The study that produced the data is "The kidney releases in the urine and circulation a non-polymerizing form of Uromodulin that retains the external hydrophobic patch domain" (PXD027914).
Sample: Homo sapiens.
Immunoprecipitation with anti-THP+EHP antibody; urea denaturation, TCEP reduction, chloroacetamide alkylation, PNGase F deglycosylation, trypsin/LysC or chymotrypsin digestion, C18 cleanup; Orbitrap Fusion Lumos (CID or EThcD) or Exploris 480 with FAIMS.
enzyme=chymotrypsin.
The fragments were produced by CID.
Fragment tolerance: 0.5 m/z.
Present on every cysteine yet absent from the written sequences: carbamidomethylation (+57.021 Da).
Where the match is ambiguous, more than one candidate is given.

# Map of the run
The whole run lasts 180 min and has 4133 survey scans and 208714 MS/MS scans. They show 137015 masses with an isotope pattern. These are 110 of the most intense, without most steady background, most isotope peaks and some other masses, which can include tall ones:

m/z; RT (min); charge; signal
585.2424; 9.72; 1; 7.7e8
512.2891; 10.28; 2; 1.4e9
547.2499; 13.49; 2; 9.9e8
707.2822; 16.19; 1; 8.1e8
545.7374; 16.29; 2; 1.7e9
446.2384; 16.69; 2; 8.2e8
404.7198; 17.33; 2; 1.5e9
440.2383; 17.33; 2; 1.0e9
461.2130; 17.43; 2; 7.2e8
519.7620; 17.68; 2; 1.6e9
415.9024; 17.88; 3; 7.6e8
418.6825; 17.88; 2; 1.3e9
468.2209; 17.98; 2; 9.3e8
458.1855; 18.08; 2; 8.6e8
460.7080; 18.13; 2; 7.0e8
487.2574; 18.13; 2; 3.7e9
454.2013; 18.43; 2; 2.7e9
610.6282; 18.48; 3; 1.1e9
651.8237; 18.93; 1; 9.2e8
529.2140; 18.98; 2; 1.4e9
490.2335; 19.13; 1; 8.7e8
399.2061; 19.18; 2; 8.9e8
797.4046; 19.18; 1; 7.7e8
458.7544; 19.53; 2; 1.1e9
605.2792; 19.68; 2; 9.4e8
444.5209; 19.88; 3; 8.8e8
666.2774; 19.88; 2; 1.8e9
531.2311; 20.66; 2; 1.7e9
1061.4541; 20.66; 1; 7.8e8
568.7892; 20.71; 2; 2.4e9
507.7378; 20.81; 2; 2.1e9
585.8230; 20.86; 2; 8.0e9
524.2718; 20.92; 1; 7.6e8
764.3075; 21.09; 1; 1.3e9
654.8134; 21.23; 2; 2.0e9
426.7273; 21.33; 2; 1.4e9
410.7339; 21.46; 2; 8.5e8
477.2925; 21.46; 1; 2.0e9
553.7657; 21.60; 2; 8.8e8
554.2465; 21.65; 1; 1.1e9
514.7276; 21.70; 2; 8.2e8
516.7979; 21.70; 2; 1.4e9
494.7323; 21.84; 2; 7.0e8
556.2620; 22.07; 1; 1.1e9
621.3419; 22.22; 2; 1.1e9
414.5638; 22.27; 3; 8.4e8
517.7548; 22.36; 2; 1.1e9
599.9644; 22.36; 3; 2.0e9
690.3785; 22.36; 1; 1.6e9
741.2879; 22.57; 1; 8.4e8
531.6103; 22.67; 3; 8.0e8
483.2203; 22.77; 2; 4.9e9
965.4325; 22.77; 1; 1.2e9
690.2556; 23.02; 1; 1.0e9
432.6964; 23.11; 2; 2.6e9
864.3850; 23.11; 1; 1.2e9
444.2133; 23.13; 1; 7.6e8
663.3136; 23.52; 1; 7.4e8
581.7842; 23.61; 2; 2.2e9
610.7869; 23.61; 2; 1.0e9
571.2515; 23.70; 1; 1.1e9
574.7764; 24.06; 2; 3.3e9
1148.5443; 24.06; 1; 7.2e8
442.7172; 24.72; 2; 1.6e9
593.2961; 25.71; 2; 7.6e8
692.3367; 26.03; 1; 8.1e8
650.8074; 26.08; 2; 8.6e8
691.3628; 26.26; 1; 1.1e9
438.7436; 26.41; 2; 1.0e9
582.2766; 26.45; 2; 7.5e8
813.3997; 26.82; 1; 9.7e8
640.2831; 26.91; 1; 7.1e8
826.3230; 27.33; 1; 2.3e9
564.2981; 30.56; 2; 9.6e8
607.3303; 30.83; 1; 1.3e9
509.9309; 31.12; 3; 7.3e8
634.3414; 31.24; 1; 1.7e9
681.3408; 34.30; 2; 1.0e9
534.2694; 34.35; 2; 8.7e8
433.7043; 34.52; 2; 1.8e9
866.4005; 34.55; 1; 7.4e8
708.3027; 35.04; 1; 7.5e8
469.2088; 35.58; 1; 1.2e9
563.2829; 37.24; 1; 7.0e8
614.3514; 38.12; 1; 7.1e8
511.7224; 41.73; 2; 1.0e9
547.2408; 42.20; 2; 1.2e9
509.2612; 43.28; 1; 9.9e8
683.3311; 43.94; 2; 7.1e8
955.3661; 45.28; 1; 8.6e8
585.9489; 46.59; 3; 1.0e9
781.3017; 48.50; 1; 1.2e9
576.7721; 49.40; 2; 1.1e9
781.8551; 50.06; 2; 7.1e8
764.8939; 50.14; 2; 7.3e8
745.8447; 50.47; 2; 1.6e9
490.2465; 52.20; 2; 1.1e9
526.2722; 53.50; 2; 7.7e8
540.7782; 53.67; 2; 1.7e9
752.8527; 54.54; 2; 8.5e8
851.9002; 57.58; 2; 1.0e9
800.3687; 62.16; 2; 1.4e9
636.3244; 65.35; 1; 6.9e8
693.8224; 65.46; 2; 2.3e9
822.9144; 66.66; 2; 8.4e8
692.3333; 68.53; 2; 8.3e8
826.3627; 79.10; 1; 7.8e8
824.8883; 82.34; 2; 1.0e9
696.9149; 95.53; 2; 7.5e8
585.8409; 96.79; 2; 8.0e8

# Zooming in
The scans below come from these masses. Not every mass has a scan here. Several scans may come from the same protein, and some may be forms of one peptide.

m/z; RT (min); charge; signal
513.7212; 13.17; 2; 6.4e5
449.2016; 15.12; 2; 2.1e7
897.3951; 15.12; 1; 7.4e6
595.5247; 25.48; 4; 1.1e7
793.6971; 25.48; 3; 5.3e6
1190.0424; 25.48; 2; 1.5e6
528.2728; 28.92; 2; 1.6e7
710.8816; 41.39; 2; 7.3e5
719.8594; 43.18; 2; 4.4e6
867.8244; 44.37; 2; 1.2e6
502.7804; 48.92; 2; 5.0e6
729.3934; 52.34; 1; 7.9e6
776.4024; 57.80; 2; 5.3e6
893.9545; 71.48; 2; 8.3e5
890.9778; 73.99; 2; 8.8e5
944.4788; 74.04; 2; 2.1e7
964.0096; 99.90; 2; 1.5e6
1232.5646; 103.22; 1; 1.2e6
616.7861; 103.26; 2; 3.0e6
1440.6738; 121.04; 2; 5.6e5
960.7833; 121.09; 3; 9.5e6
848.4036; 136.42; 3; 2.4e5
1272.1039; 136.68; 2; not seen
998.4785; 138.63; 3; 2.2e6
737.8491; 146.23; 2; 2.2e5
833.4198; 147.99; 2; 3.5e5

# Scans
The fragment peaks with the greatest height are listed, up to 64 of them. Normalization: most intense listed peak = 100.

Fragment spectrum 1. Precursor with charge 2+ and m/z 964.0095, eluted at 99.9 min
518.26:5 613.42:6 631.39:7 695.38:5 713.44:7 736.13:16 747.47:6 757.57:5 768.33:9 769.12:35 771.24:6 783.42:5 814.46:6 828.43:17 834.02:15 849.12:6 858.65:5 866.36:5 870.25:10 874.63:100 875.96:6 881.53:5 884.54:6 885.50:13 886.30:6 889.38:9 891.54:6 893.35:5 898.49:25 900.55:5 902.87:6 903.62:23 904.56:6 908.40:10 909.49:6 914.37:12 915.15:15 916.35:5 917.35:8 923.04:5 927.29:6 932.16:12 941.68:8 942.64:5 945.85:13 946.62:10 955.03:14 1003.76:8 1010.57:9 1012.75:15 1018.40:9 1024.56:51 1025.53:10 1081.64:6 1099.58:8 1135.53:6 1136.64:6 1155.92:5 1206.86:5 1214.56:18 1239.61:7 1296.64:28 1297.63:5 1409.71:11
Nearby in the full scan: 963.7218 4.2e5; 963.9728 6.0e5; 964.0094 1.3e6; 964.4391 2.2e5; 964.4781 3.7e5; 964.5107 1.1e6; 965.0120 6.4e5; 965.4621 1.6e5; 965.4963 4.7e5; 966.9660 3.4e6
Ranked matches: {"FLTGVLGSQPVGGQAHM(+15.99)VL": "almost certain, 99%"}
Peaks accounted for:
- 518.26: b5
- 613.42: b6-H2O
- 631.39: b6
- 747.47: a8
- 757.57: b8-H2O
- 783.42: y16^2+
- 828.43: y8
- 834.02: y17^2+
- 885.50: b9-H2O
- 886.30: b9-H2O isotope
- 898.49: b18^2+
- 903.62: b9
- 904.56: b9 isotope
- 955.03: precursor-H2O^2+
- 1024.56: y10
- 1025.53: y10 isotope
- 1081.64: b11-H2O
- 1099.58: b11
- 1135.53: y11-NH3
- 1239.61: y12
- 1296.64: y13
- 1297.63: y13 isotope
- 1409.71: y14

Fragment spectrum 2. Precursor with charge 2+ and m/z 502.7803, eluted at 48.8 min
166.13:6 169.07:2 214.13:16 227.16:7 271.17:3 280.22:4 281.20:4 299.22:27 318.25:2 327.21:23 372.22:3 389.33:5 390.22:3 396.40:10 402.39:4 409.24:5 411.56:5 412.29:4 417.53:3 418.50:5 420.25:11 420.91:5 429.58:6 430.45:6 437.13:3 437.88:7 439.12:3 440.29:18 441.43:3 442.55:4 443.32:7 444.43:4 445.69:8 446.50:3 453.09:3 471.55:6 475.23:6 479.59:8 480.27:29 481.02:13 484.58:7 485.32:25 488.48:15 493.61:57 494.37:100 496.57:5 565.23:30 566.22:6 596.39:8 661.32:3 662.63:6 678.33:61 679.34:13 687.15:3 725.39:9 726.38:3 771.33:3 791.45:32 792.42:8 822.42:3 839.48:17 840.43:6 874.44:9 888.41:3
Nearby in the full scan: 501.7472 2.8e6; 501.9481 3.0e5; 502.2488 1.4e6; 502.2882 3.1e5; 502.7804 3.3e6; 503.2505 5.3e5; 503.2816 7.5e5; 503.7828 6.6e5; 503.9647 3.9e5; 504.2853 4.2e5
Ranked matches: {"GGVIIRENF": "almost certain, 99%"}
Peaks accounted for:
- 166.13: y1
- 214.13: b3
- 280.22: y2
- 327.21: b4
- 396.40: y6^2+
- 409.24: y3
- 412.29: a5
- 420.25: b8^2+
- 440.29: b5
- 441.43: b5 isotope
- 493.61: precursor-H2O^2+
- 565.23: y4
- 566.22: y4 isotope
- 596.39: b6
- 661.32: y5-NH3
- 678.33: y5
- 679.34: y5 isotope
- 725.39: b7
- 726.38: b7 isotope
- 791.45: y6
- 792.42: y6 isotope
- 822.42: b8-NH3
- 839.48: b8
- 840.43: b8 isotope

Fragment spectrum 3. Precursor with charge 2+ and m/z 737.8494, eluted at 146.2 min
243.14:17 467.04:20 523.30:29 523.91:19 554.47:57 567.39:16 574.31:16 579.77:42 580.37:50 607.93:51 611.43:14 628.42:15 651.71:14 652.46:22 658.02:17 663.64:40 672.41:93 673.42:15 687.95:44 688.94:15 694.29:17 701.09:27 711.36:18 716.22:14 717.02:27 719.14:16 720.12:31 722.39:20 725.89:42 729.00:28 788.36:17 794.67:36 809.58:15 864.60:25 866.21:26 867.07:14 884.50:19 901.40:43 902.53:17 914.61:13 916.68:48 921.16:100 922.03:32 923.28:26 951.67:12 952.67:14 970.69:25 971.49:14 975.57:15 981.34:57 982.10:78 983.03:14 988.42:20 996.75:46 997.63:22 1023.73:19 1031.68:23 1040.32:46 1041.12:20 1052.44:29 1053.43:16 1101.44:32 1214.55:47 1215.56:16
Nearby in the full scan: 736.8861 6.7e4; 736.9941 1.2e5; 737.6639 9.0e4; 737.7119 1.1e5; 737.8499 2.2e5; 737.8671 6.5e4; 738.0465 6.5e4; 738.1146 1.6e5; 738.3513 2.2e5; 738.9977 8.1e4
Ranked matches: {"DADAGENDLSLLEL": "highly likely, 90%"}
Peaks accounted for:
- 243.14: y2-H2O
- 574.31: y5
- 729.00: precursor-H2O^2+
- 788.36: b8
- 901.40: b9
- 902.53: b9 isotope
- 916.68: y8
- 988.42: b10
- 1101.44: b11
- 1214.55: b12
- 1215.56: b12 isotope

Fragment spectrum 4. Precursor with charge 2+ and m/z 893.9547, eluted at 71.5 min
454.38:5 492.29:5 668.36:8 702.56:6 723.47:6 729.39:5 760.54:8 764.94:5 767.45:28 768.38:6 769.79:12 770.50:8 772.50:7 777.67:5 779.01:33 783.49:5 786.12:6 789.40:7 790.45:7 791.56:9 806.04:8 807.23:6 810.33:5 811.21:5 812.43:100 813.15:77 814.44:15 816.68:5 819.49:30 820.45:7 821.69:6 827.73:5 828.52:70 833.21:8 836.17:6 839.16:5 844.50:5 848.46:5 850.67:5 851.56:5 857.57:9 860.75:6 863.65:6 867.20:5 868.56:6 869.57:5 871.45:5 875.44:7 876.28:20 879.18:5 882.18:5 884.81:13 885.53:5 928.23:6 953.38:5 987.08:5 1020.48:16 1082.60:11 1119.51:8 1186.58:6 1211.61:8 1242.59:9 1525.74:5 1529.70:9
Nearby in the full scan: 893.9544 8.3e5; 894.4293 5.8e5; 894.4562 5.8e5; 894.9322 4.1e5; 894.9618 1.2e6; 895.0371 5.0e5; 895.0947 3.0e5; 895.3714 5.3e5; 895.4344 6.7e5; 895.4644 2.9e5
Ranked matches: {"TRPVTLVEGEECGQVL": "almost certain, 99%"}
Peaks accounted for:
- 454.38: b4
- 668.36: b6
- 767.45: b7
- 768.38: b7 isotope
- 779.01: b14^2+
- 819.49: b15-H2O^2+
- 828.52: b15^2+
- 884.81: precursor-H2O^2+
- 953.38: b9
- 1020.48: y9
- 1082.60: b10
- 1119.51: y10
- 1211.61: b11
- 1529.70: y14

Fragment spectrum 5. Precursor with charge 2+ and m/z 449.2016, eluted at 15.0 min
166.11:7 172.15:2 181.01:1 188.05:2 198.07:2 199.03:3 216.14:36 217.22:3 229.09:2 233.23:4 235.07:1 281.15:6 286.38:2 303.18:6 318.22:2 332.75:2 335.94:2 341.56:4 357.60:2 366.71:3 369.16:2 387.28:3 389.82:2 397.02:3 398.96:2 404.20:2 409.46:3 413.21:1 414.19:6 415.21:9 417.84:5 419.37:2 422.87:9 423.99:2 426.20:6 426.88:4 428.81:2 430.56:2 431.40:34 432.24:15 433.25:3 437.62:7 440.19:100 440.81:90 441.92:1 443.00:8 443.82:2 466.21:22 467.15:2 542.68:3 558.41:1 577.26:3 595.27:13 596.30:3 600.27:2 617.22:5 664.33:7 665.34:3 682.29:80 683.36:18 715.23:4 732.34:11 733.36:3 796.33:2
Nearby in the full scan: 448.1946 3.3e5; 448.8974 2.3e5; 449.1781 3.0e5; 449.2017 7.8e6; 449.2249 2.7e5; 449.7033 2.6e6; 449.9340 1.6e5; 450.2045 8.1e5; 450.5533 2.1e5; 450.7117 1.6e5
Ranked matches: {"TNSEGKDF": "almost certain, 99%"}
Peaks accounted for:
- 166.11: y1
- 188.05: a2
- 199.03: b2-NH3
- 216.14: b2
- 281.15: y2
- 303.18: b3
- 414.19: b4-H2O
- 415.21: b4-NH3
- 440.19: precursor-H2O^2+
- 466.21: y4
- 467.15: y4 isotope
- 577.26: y5-H2O
- 595.27: y5
- 596.30: y5 isotope
- 617.22: b6
- 664.33: y6-H2O
- 682.29: y6
- 683.36: y6 isotope
- 715.23: b7-NH3
- 732.34: b7
- 733.36: b7 isotope
- 796.33: y7

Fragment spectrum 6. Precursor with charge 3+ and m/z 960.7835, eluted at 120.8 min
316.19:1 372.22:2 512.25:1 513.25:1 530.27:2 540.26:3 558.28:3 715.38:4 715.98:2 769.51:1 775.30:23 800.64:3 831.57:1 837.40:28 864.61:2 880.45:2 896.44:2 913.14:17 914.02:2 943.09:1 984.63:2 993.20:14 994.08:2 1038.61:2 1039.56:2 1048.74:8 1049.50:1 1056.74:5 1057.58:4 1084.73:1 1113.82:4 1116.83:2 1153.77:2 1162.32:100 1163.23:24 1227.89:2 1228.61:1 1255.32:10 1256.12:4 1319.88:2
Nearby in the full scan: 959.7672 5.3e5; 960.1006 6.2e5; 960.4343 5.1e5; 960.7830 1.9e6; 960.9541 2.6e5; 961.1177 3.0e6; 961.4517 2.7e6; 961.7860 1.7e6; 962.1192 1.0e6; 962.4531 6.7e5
Ranked matches: {"ELEWPIQCPGAGLPVCTPEKDFAEH": "highly likely, 90%"}
Peaks accounted for:
- 540.26: b4-H2O
- 558.28: b4
- 715.38: y12^2+
- 775.30: b14^2+ or y21^3+
- 800.64: y14^2+
- 837.40: y22^3+
- 896.44: b7
- 913.14: y17^2+
- 993.20: y18^2+
- 1113.82: y20^2+
- 1162.32: y21^2+
- 1255.32: y22^2+
- 1319.88: y23^2+

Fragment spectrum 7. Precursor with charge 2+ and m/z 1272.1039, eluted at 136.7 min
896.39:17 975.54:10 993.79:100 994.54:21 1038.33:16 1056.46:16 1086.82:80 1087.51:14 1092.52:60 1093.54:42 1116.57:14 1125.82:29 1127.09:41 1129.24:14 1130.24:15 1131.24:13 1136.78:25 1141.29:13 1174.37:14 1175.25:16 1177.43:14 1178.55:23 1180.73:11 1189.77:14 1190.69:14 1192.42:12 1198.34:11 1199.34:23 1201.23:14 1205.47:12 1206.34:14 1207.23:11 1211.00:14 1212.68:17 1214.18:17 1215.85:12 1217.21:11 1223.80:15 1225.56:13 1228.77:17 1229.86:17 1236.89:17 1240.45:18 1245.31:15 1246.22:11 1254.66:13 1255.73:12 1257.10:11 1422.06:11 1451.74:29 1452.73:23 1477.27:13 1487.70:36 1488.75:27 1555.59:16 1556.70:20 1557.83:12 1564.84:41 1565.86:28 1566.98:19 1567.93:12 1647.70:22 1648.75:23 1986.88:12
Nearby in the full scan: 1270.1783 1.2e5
Ranked matches: {"ELEWPIQCPGAGLPVCTPEKDF": "highly likely, 90%"}
Peaks accounted for:
- 896.39: y7 or b7
- 993.79: y18^2+
- 1056.46: b8
- 1086.82: y19^2+
- 1092.52: y9
- 1093.54: y9 isotope
- 1192.42: b10-H2O
- 1205.47: y10
- 1451.74: b13
- 1452.73: b13 isotope
- 1487.70: y14
- 1488.75: y14 isotope
- 1647.70: y15
- 1648.75: y15 isotope

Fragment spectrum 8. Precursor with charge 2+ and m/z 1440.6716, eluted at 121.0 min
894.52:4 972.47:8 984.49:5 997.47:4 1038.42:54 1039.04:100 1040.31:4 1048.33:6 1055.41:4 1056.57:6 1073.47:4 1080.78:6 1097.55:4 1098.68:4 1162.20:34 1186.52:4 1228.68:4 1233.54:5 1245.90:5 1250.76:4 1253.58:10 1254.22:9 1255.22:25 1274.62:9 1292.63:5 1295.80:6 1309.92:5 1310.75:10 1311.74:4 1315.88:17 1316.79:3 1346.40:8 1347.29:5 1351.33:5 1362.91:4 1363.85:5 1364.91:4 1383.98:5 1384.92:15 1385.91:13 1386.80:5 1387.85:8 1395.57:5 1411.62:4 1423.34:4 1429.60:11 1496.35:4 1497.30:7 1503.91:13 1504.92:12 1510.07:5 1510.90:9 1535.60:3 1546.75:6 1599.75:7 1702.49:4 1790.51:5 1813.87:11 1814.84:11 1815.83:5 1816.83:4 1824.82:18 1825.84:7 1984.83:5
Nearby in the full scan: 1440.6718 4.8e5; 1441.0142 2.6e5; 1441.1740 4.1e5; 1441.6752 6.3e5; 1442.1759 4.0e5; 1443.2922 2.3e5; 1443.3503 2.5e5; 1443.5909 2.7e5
Compared with scan 7, the neutral mass is about 337.14 Da heavier. Shifted by that mass, divided by the ion's charge: scan 7's y9 to 1429.60 (y12 here), y14 to 1824.82 (y17 here), y15 to 1984.83 (y18 here), y18^2+ to 1162.20 (y21^2+ here), y19^2+ to 1255.22 (y22^2+ here).
Ranked matches: {"ELEWPIQCPGAGLPVCTPEKDFAEH": "highly likely, 90%"}
Peaks accounted for:
- 972.47: y8
- 1038.42: b8-H2O
- 1055.41: y9-H2O
- 1073.47: y9
- 1162.20: y21^2+
- 1233.54: y10
- 1253.58: a11
- 1255.22: y22^2+
- 1310.75: y23-H2O^2+ or a12
- 1411.62: y12-H2O
- 1429.60: y12
- 1599.75: y14
- 1824.82: y17
- 1825.84: y17 isotope
- 1984.83: y18

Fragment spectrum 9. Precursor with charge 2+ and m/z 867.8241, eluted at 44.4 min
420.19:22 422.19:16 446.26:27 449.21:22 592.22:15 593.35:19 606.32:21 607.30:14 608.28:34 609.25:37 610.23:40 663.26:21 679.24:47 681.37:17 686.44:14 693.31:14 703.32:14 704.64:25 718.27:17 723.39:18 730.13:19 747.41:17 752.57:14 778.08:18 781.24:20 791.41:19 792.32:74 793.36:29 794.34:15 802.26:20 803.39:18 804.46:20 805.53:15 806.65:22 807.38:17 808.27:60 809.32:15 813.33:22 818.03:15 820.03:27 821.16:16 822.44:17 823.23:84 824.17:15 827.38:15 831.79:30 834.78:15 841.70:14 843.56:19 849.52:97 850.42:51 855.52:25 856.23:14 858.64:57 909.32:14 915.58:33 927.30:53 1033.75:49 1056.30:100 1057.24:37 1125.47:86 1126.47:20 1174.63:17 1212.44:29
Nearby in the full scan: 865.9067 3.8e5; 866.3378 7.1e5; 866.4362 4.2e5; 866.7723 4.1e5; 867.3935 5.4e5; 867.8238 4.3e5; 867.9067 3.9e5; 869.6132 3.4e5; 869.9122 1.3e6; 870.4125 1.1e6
Ranked matches: {"TCTCSPGYEGSNCEL": "highly likely, 90%"}
Peaks accounted for:
- 592.22: b5-H2O
- 610.23: b5
- 679.24: y6
- 808.27: y7
- 809.32: y7 isotope
- 858.64: precursor-H2O^2+
- 909.32: b8-H2O
- 927.30: b8
- 1056.30: b9
- 1057.24: b9 isotope
- 1125.47: y10
- 1126.47: y10 isotope
- 1212.44: y11

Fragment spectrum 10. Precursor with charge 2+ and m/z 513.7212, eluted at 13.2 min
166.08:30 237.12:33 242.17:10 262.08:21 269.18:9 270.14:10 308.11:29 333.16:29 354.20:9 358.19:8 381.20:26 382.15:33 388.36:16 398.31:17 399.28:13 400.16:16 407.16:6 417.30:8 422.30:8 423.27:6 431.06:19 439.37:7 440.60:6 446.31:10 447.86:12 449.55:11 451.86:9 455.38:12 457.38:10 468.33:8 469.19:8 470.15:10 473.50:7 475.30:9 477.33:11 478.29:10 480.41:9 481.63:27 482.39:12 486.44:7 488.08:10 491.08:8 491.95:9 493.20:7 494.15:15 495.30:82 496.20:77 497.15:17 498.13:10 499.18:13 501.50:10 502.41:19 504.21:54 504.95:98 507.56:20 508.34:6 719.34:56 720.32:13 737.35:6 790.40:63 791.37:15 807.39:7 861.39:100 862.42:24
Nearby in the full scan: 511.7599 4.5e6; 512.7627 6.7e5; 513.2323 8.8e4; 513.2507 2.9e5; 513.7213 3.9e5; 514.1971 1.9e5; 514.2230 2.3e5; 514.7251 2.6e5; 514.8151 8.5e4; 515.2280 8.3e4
Ranked matches: {"CERSSVAAM(+15.99)": "almost certain, 99%"}
Peaks accounted for:
- 166.08: y1
- 237.12: y2
- 262.08: a2
- 308.11: y3
- 407.16: y4
- 446.31: b3
- 494.15: y5
- 504.95: precursor-H2O^2+
- 719.34: b6
- 737.35: y7
- 790.40: b7
- 791.37: b7 isotope
- 861.39: b8
- 862.42: b8 isotope

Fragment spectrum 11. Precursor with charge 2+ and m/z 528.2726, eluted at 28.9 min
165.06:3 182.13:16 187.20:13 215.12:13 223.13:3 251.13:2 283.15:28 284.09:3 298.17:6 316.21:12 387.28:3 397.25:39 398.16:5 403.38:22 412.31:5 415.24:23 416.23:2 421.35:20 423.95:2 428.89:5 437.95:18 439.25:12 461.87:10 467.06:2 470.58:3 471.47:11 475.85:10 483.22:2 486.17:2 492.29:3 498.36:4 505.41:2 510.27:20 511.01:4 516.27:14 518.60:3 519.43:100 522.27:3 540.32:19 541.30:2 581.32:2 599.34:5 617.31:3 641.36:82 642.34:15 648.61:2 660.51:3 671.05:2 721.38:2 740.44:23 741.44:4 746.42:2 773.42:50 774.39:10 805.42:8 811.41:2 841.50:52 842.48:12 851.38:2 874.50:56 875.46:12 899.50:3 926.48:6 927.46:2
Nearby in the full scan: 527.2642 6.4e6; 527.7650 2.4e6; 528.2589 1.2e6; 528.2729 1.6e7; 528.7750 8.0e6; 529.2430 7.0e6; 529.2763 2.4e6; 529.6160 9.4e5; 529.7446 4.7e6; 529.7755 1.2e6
Ranked matches: {"N(+0.98)VTVTTRTY": "almost certain, 99%"}
Peaks accounted for:
- 165.06: y1-NH3
- 182.13: y1
- 187.20: a2
- 215.12: b2
- 283.15: y2
- 298.17: b3-H2O
- 316.21: b3
- 397.25: b4-H2O
- 415.24: b4
- 416.23: b4 isotope
- 421.35: y7^2+ or y3-H2O
- 437.95: b8^2+
- 439.25: y3
- 461.87: y8-H2O^2+
- 498.36: b5-H2O
- 516.27: b5
- 519.43: precursor-H2O^2+
- 522.27: y4-H2O
- 540.32: y4
- 541.30: y4 isotope
- 599.34: b6-H2O
- 617.31: b6
- 641.36: y5
- 642.34: y5 isotope
- 740.44: y6
- 741.44: y6 isotope
- 773.42: b7
- 774.39: b7 isotope
- 841.50: y7
- 842.48: y7 isotope
- 874.50: b8
- 875.46: b8 isotope

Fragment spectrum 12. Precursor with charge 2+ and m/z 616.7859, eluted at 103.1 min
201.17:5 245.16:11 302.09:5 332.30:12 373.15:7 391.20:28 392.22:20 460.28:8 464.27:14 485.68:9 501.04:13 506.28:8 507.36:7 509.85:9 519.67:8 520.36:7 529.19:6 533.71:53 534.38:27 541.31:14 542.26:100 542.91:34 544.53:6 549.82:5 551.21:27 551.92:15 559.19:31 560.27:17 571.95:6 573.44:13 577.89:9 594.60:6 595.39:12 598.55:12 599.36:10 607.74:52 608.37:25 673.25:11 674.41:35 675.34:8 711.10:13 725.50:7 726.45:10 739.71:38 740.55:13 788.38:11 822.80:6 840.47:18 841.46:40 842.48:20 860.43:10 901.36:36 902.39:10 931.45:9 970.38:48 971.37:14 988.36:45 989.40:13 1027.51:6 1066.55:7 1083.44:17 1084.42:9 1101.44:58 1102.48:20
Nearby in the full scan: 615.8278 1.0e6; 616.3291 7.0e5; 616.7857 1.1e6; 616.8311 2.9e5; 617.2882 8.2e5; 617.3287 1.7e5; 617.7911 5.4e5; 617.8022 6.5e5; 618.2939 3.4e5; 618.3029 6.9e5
Compared with scan 3, the neutral mass is about 242.13 Da lighter. Recurring here: scan 3's b8, b9, b10 and b11. Moved by the same mass: scan 3's y5 to 332.30 (y3 here), y8 to 674.41 (y6 here).
Ranked matches: {"DADAGENDLSLL": "almost certain, 99%"}
Peaks accounted for:
- 245.16: y2
- 302.09: b3
- 332.30: y3
- 373.15: b4
- 542.26: y5-H2O
- 559.19: b6
- 560.27: y5
- 607.74: precursor-H2O^2+
- 673.25: b7
- 674.41: y6
- 675.34: y6 isotope
- 788.38: b8
- 860.43: y8
- 901.36: b9
- 902.39: b9 isotope
- 931.45: y9
- 970.38: b10-H2O
- 988.36: b10
- 989.40: b10 isotope
- 1083.44: b11-H2O
- 1101.44: b11
- 1102.48: b11 isotope

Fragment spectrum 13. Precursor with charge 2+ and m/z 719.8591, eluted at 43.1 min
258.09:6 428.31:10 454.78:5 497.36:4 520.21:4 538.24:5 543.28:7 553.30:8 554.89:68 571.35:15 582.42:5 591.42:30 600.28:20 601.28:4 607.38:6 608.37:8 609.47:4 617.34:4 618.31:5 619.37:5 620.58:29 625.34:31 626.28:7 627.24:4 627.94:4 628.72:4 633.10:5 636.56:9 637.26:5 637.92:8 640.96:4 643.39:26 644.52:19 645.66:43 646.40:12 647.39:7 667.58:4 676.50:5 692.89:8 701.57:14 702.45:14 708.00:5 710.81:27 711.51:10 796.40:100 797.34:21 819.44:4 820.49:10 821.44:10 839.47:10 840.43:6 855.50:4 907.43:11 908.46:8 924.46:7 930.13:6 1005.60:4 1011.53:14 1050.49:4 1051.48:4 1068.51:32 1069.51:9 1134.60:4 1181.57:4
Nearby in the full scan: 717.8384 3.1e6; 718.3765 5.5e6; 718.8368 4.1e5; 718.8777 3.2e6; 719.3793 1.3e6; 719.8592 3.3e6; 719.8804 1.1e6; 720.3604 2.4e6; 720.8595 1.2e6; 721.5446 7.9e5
Ranked matches: {"TGVLGSQPVGGQAHM": "almost certain, 99%"}
Peaks accounted for:
- 258.09: b3
- 428.31: b5
- 543.28: y5
- 591.42: y12^2+
- 600.28: y6
- 601.28: y6 isotope
- 625.34: b7-H2O
- 640.96: y13^2+
- 643.39: b7
- 645.66: b14^2+
- 710.81: precursor-H2O^2+
- 796.40: y8
- 797.34: y8 isotope
- 821.44: b9-H2O
- 839.47: b9
- 840.43: b9 isotope
- 907.43: y9-NH3
- 924.46: y9
- 1011.53: y10
- 1050.49: y11-H2O
- 1068.51: y11
- 1069.51: y11 isotope
- 1134.60: b13-H2O
- 1181.57: y12

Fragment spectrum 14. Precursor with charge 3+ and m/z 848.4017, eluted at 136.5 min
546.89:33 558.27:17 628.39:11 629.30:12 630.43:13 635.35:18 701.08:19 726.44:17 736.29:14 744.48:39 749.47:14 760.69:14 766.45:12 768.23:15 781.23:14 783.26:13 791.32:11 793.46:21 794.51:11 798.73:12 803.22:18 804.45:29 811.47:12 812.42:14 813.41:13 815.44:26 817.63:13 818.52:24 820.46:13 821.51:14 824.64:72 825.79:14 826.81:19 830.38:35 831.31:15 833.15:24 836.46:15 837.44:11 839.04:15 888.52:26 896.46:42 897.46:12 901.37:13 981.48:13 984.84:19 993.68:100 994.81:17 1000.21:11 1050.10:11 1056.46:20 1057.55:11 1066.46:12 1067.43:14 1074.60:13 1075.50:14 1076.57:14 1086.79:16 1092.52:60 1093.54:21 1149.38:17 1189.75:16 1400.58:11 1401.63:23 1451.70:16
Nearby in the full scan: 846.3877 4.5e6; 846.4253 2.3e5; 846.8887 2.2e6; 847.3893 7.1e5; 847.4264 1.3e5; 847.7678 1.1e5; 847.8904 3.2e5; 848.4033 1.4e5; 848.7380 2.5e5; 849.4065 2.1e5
Same neutral mass as scan 7, in a different charge state and at about the same time. Shared peaks include scan 7's b8, b13, y9, y18^2+ and y19^2+.
Ranked matches: {"ELEWPIQCPGAGLPVCTPEKDF": "highly likely, 90%"}
Peaks accounted for:
- 546.89: y9^2+
- 558.27: b4
- 635.35: y5
- 726.44: b13^2+
- 736.29: y6
- 744.48: y14^2+
- 815.44: b15-H2O^2+ or y15-H2O^2+
- 824.64: y15^2+ or b15^2+
- 888.52: y16^2+
- 896.46: b7 or y7
- 993.68: y18^2+
- 1056.46: b8
- 1057.55: b8 isotope
- 1075.50: y9-NH3
- 1086.79: y19^2+
- 1092.52: y9
- 1093.54: y9 isotope
- 1189.75: b21^2+
- 1451.70: b13

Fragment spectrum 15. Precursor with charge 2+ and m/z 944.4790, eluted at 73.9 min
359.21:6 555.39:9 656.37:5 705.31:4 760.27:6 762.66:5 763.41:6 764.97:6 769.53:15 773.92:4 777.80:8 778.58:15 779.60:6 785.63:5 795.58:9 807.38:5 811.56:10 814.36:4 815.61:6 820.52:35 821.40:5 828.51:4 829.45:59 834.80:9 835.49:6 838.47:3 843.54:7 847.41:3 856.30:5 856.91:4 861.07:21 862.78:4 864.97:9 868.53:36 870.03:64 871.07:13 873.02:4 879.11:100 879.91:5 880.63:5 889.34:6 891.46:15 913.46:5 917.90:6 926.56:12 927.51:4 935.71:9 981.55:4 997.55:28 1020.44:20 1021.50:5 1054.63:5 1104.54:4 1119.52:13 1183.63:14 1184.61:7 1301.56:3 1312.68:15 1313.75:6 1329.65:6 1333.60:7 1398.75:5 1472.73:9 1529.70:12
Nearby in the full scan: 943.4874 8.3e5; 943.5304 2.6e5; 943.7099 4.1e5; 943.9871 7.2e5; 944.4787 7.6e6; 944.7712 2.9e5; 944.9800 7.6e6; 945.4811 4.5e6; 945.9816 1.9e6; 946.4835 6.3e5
Relative to scan 4, this peptide measures about 101.05 Da heavier. Shared peaks include scan 4's y9 and y10. Moved by the same mass: that scan's b4 to 555.39 (b5 here), b6 to 769.53 (b7 here), b7 to 868.53 (b8 here), b9 to 1054.63 (b10 here), b10 to 1183.63 (b11 here).
Ranked matches: {"TTRPVTLVEGEECGQVL": "almost certain, 99%"}
Peaks accounted for:
- 555.39: b5
- 656.37: b6
- 705.31: y6
- 769.53: b7
- 820.52: b15-H2O^2+
- 829.45: b15^2+
- 843.54: y15^2+
- 868.53: b8
- 870.03: b16-H2O^2+
- 879.11: b16^2+
- 891.46: y8
- 935.71: precursor-H2O^2+
- 997.55: b9
- 1020.44: y9
- 1021.50: y9 isotope
- 1054.63: b10
- 1119.52: y10
- 1183.63: b11
- 1184.61: b11 isotope
- 1312.68: b12
- 1313.75: b12 isotope
- 1333.60: y12
- 1472.73: b13
- 1529.70: b14 or y14

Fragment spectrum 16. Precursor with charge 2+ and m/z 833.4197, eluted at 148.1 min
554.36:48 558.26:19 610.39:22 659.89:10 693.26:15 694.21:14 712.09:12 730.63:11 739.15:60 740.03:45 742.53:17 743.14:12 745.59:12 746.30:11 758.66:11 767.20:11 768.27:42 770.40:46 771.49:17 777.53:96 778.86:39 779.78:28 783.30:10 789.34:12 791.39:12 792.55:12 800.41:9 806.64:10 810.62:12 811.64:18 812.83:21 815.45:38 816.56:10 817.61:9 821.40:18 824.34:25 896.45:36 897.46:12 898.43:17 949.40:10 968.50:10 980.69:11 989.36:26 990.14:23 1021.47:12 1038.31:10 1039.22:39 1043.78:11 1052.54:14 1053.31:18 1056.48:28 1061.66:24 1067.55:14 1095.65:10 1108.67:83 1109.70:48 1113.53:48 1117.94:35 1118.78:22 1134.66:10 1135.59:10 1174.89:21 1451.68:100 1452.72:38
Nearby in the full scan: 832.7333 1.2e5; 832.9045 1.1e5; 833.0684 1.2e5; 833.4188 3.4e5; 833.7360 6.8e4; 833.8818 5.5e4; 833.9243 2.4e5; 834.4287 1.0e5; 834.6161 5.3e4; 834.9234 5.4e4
Compared with scan 14, the neutral mass is about 877.36 Da lighter. The peaks in common include that scan's b4, b8 and b13.
Ranked matches: {"ELEWPIQCPGAGLPV": "highly likely, 90%"}
Peaks accounted for:
- 558.26: b4
- 610.39: y7
- 768.27: b6
- 770.40: y8
- 771.49: y8 isotope
- 824.34: precursor-H2O^2+
- 896.45: b7
- 897.46: b7 isotope
- 898.43: y9
- 1056.48: b8
- 1108.67: y11
- 1109.70: y11 isotope
- 1451.68: b13
- 1452.72: b13 isotope

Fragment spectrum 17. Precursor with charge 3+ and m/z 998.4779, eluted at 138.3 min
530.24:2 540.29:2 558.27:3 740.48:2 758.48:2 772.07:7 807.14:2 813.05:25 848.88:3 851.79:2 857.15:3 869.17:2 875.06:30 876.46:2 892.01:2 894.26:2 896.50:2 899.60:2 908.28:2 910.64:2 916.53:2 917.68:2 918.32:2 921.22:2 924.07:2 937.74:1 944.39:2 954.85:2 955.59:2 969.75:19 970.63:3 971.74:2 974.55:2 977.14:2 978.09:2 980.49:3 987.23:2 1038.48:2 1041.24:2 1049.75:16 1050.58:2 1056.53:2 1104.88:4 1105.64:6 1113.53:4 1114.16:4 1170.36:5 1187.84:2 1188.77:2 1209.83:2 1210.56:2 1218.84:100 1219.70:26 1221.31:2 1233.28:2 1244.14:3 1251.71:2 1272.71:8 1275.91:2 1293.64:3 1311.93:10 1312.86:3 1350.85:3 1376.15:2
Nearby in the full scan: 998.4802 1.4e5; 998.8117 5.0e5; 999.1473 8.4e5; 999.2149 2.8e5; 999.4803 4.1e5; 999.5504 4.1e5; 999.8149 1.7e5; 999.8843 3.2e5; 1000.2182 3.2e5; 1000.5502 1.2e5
Compared with scan 6, the neutral mass is about 113.08 Da heavier. Shared peaks include that scan's b4 and b7. Shifted by that mass, divided by the ion's charge: scan 6's y12^2+ to 772.07 (y13^2+ here), y14^2+ to 857.15 (y15^2+ here), y17^2+ to 969.75 (y18^2+ here), y18^2+ to 1049.75 (y19^2+ here), y20^2+ to 1170.36 (y21^2+ here).
Ranked matches: {"ELEWPIQCPGAGLPVCTPEKDFAEHL": "highly likely, 90%"}
Peaks accounted for:
- 540.29: b4-H2O
- 558.27: b4
- 772.07: y13^2+
- 813.05: y22^3+
- 857.15: y15^2+
- 875.06: y23^3+
- 896.50: b7
- 969.75: y18^2+
- 1049.75: y19^2+
- 1056.53: b8
- 1113.53: y20^2+
- 1170.36: y21^2+
- 1218.84: y22^2+
- 1311.93: y23^2+

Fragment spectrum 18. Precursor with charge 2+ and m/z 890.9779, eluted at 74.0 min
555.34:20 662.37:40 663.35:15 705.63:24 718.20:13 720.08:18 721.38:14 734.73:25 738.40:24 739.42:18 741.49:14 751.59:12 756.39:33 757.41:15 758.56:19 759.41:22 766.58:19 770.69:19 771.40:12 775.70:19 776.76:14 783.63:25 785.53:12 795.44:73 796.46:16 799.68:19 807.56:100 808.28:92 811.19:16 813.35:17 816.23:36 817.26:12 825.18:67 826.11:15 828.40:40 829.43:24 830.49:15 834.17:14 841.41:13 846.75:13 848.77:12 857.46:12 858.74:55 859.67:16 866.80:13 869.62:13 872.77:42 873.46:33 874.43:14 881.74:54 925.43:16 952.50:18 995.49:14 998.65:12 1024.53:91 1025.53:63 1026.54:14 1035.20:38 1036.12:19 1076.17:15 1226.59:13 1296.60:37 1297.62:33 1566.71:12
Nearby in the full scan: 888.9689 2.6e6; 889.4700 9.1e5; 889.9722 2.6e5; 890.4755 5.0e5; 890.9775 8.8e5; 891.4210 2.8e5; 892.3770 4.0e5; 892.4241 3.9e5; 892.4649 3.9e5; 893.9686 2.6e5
Ranked matches: {"LTGVLGSQPVGGQAHM(+15.99)VL picked at isotope +1": "almost certain, 99%"}
Peaks accounted for:
- 705.63: y14^2+
- 738.40: b8-H2O
- 756.39: b8
- 757.41: b8 isotope
- 771.40: y7
- 783.63: y16^2+
- 825.18: b17^2+ or y17-H2O^2+
- 828.40: y8
- 829.43: y8 isotope
- 834.17: y17^2+
- 881.74: precursor-H2O^2+
- 952.50: b10
- 1024.53: y10
- 1025.53: y10 isotope
- 1296.60: y13
- 1297.62: y13 isotope

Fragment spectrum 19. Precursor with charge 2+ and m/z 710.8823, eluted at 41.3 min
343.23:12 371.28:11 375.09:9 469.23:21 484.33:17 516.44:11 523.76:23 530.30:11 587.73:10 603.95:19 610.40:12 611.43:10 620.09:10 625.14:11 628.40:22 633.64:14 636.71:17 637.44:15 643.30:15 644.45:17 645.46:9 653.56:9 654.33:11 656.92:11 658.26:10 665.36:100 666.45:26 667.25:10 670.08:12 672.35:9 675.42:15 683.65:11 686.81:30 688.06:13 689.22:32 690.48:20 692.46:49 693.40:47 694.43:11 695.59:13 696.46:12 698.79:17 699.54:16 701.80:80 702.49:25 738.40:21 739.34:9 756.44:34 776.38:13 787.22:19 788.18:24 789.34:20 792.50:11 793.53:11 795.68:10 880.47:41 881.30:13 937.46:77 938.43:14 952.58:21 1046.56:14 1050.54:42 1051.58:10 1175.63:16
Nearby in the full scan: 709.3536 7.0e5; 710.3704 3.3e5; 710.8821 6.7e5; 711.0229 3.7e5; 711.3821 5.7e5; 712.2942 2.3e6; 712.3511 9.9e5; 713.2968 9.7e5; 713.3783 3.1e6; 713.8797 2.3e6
Ranked matches: {"LTGVLGSQPVGGQAH": "almost certain, 99%"}
Peaks accounted for:
- 343.23: a4
- 371.28: b4
- 469.23: y5
- 484.33: b5
- 603.95: y13^2+
- 610.40: b7-H2O
- 628.40: b7
- 654.33: y14^2+
- 665.36: y7
- 666.45: y7 isotope
- 701.80: precursor-H2O^2+
- 738.40: b8-H2O
- 739.34: b8-H2O isotope
- 756.44: b8
- 776.38: y8-NH3
- 880.47: y9
- 881.30: y9 isotope
- 937.46: y10
- 938.43: y10 isotope
- 952.58: b10
- 1050.54: y11
- 1051.58: y11 isotope

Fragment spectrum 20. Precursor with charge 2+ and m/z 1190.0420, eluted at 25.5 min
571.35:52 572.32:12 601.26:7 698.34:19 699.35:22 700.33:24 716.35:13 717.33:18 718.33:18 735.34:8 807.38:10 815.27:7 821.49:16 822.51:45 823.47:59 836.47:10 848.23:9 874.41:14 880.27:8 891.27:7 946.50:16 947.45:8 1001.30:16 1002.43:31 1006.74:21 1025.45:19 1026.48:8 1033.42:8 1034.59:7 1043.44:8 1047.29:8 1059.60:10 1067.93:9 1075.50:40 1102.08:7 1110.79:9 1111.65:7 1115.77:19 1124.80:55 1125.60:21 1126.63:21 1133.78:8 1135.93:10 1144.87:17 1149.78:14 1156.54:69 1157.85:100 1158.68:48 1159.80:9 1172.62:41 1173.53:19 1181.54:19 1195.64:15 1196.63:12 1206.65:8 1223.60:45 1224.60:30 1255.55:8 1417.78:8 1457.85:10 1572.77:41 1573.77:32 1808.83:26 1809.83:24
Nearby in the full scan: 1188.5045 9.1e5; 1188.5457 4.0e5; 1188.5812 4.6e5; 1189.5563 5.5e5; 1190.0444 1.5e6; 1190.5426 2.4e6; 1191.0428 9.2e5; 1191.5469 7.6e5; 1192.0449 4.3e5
Ranked matches: {"RLGEDHKQCVPHDQCACGVL": "highly likely, 90%"}
Peaks accounted for:
- 571.35: b5
- 572.32: b5 isotope
- 699.35: y12-H2O^2+
- 807.38: y7
- 836.47: b7
- 946.50: b8-H2O
- 1059.60: y9
- 1124.80: b19^2+ or b9
- 1156.54: y10
- 1195.64: a10
- 1206.65: b10-NH3
- 1223.60: b10
- 1224.60: b10 isotope
- 1255.55: y11
- 1457.85: b12
- 1572.77: b13
- 1573.77: b13 isotope
- 1808.83: y15
- 1809.83: y15 isotope

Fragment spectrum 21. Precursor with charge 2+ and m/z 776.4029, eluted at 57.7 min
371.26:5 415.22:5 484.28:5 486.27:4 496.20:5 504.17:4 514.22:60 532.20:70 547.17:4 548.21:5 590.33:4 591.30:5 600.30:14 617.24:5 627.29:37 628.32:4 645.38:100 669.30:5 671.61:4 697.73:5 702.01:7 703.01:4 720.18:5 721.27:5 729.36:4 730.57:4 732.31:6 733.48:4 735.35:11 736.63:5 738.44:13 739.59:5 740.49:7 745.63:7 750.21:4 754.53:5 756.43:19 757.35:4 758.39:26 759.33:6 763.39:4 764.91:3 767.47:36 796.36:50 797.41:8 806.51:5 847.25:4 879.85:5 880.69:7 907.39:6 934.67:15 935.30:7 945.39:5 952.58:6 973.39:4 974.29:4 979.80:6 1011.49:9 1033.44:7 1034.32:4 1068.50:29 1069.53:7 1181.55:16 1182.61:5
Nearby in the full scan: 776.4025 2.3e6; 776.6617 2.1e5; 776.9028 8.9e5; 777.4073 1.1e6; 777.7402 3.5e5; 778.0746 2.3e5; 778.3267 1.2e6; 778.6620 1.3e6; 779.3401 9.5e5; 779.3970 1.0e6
Relative to scan 13, the neutral mass is about 113.09 Da heavier. Shared peaks include scan 13's y6, y8, y10, y11, y12 and y12^2+. Moved by the same mass: scan 13's b3 to 371.26 (b4 here), b7 to 756.43 (b8 here), b9 to 952.58 (b10 here).
Ranked matches: {"LTGVLGSQPVGGQAHM": "almost certain, 99%"}
Peaks accounted for:
- 371.26: b4
- 484.28: b5
- 486.27: y4
- 591.30: y12^2+
- 600.30: y6
- 669.30: y14^2+
- 738.44: b8-H2O
- 739.59: b8-H2O isotope
- 756.43: b8
- 757.35: b8 isotope
- 767.47: precursor-H2O^2+
- 796.36: y8
- 797.41: y8 isotope
- 907.39: y9-NH3
- 934.67: b10-H2O
- 952.58: b10
- 1011.49: y10
- 1068.50: y11
- 1069.53: y11 isotope
- 1181.55: y12
- 1182.61: y12 isotope

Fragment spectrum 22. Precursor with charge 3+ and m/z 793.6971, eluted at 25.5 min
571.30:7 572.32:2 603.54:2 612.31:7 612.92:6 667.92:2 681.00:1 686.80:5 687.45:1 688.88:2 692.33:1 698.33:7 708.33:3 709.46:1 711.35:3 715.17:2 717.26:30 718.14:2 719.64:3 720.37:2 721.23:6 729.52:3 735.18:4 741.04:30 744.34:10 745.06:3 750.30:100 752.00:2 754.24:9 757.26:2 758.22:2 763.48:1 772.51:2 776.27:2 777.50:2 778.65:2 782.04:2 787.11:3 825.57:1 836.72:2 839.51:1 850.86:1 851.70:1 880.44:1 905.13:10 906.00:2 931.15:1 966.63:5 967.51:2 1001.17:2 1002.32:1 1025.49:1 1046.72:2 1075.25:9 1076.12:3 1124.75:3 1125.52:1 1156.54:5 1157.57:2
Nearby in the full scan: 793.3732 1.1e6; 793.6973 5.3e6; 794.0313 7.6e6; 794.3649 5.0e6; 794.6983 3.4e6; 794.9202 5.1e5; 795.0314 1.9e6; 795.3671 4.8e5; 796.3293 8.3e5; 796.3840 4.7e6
Ranked matches: {"RLGEDHKQCVPHDQCACGVL": "almost certain, 99%"}
Peaks accounted for:
- 571.30: b5
- 572.32: b5 isotope
- 612.31: b10^2+
- 717.26: b18^3+
- 729.52: b12^2+
- 744.34: b19-H2O^3+ or b19-NH3^3+
- 750.30: b19^3+
- 787.11: b13^2+
- 905.13: y15^2+
- 966.63: b16^2+
- 1075.25: b18^2+
- 1156.54: y10
- 1157.57: y10 isotope

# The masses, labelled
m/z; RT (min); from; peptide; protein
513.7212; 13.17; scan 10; CERSSVAAM(+15.99); PROZ
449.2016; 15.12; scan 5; TNSEGKDF; PROZ
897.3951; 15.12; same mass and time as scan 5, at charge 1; TNSEGKDF; PROZ
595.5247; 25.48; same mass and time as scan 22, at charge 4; RLGEDHKQCVPHDQCACGVL; PROZ
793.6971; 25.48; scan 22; RLGEDHKQCVPHDQCACGVL; PROZ
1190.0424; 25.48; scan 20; RLGEDHKQCVPHDQCACGVL; PROZ
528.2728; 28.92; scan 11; N(+0.98)VTVTTRTY; PROZ
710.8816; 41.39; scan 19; LTGVLGSQPVGGQAH; PROZ
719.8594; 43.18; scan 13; TGVLGSQPVGGQAHM; PROZ
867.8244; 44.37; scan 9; TCTCSPGYEGSNCEL; PROZ
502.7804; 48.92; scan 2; GGVIIRENF; PROZ
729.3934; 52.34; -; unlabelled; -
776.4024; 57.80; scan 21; LTGVLGSQPVGGQAHM; PROZ
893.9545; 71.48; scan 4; TRPVTLVEGEECGQVL; PROZ
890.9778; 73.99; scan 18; LTGVLGSQPVGGQAHM(+15.99)VL picked at isotope +1; PROZ
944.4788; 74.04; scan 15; TTRPVTLVEGEECGQVL; PROZ
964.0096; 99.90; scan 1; FLTGVLGSQPVGGQAHM(+15.99)VL; PROZ
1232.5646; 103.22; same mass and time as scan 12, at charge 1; DADAGENDLSLL; PROZ
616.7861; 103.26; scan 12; DADAGENDLSLL; PROZ
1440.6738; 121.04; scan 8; ELEWPIQCPGAGLPVCTPEKDFAEH; PROZ
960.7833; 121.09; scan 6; ELEWPIQCPGAGLPVCTPEKDFAEH; PROZ
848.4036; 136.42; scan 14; ELEWPIQCPGAGLPVCTPEKDF; PROZ
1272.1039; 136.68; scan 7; ELEWPIQCPGAGLPVCTPEKDF; PROZ
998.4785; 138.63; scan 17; ELEWPIQCPGAGLPVCTPEKDFAEHL; PROZ
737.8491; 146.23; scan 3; DADAGENDLSLLEL; PROZ
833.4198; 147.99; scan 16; ELEWPIQCPGAGLPV; PROZ

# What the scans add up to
- Scans 1, 2, 3, 4, 5, 6, 7, 8, 9, 10, 11, 12, 13, 14, 15, 16, 17, 18, 19, 20, 21 and 22: 19 peptides of Vitamin K-dependent protein Z (PROZ, P22891). These scans cover residues 110-124, 157-176, 195-202, 204-212, 254-291, 315-349 and 366-384 of its 400 residues.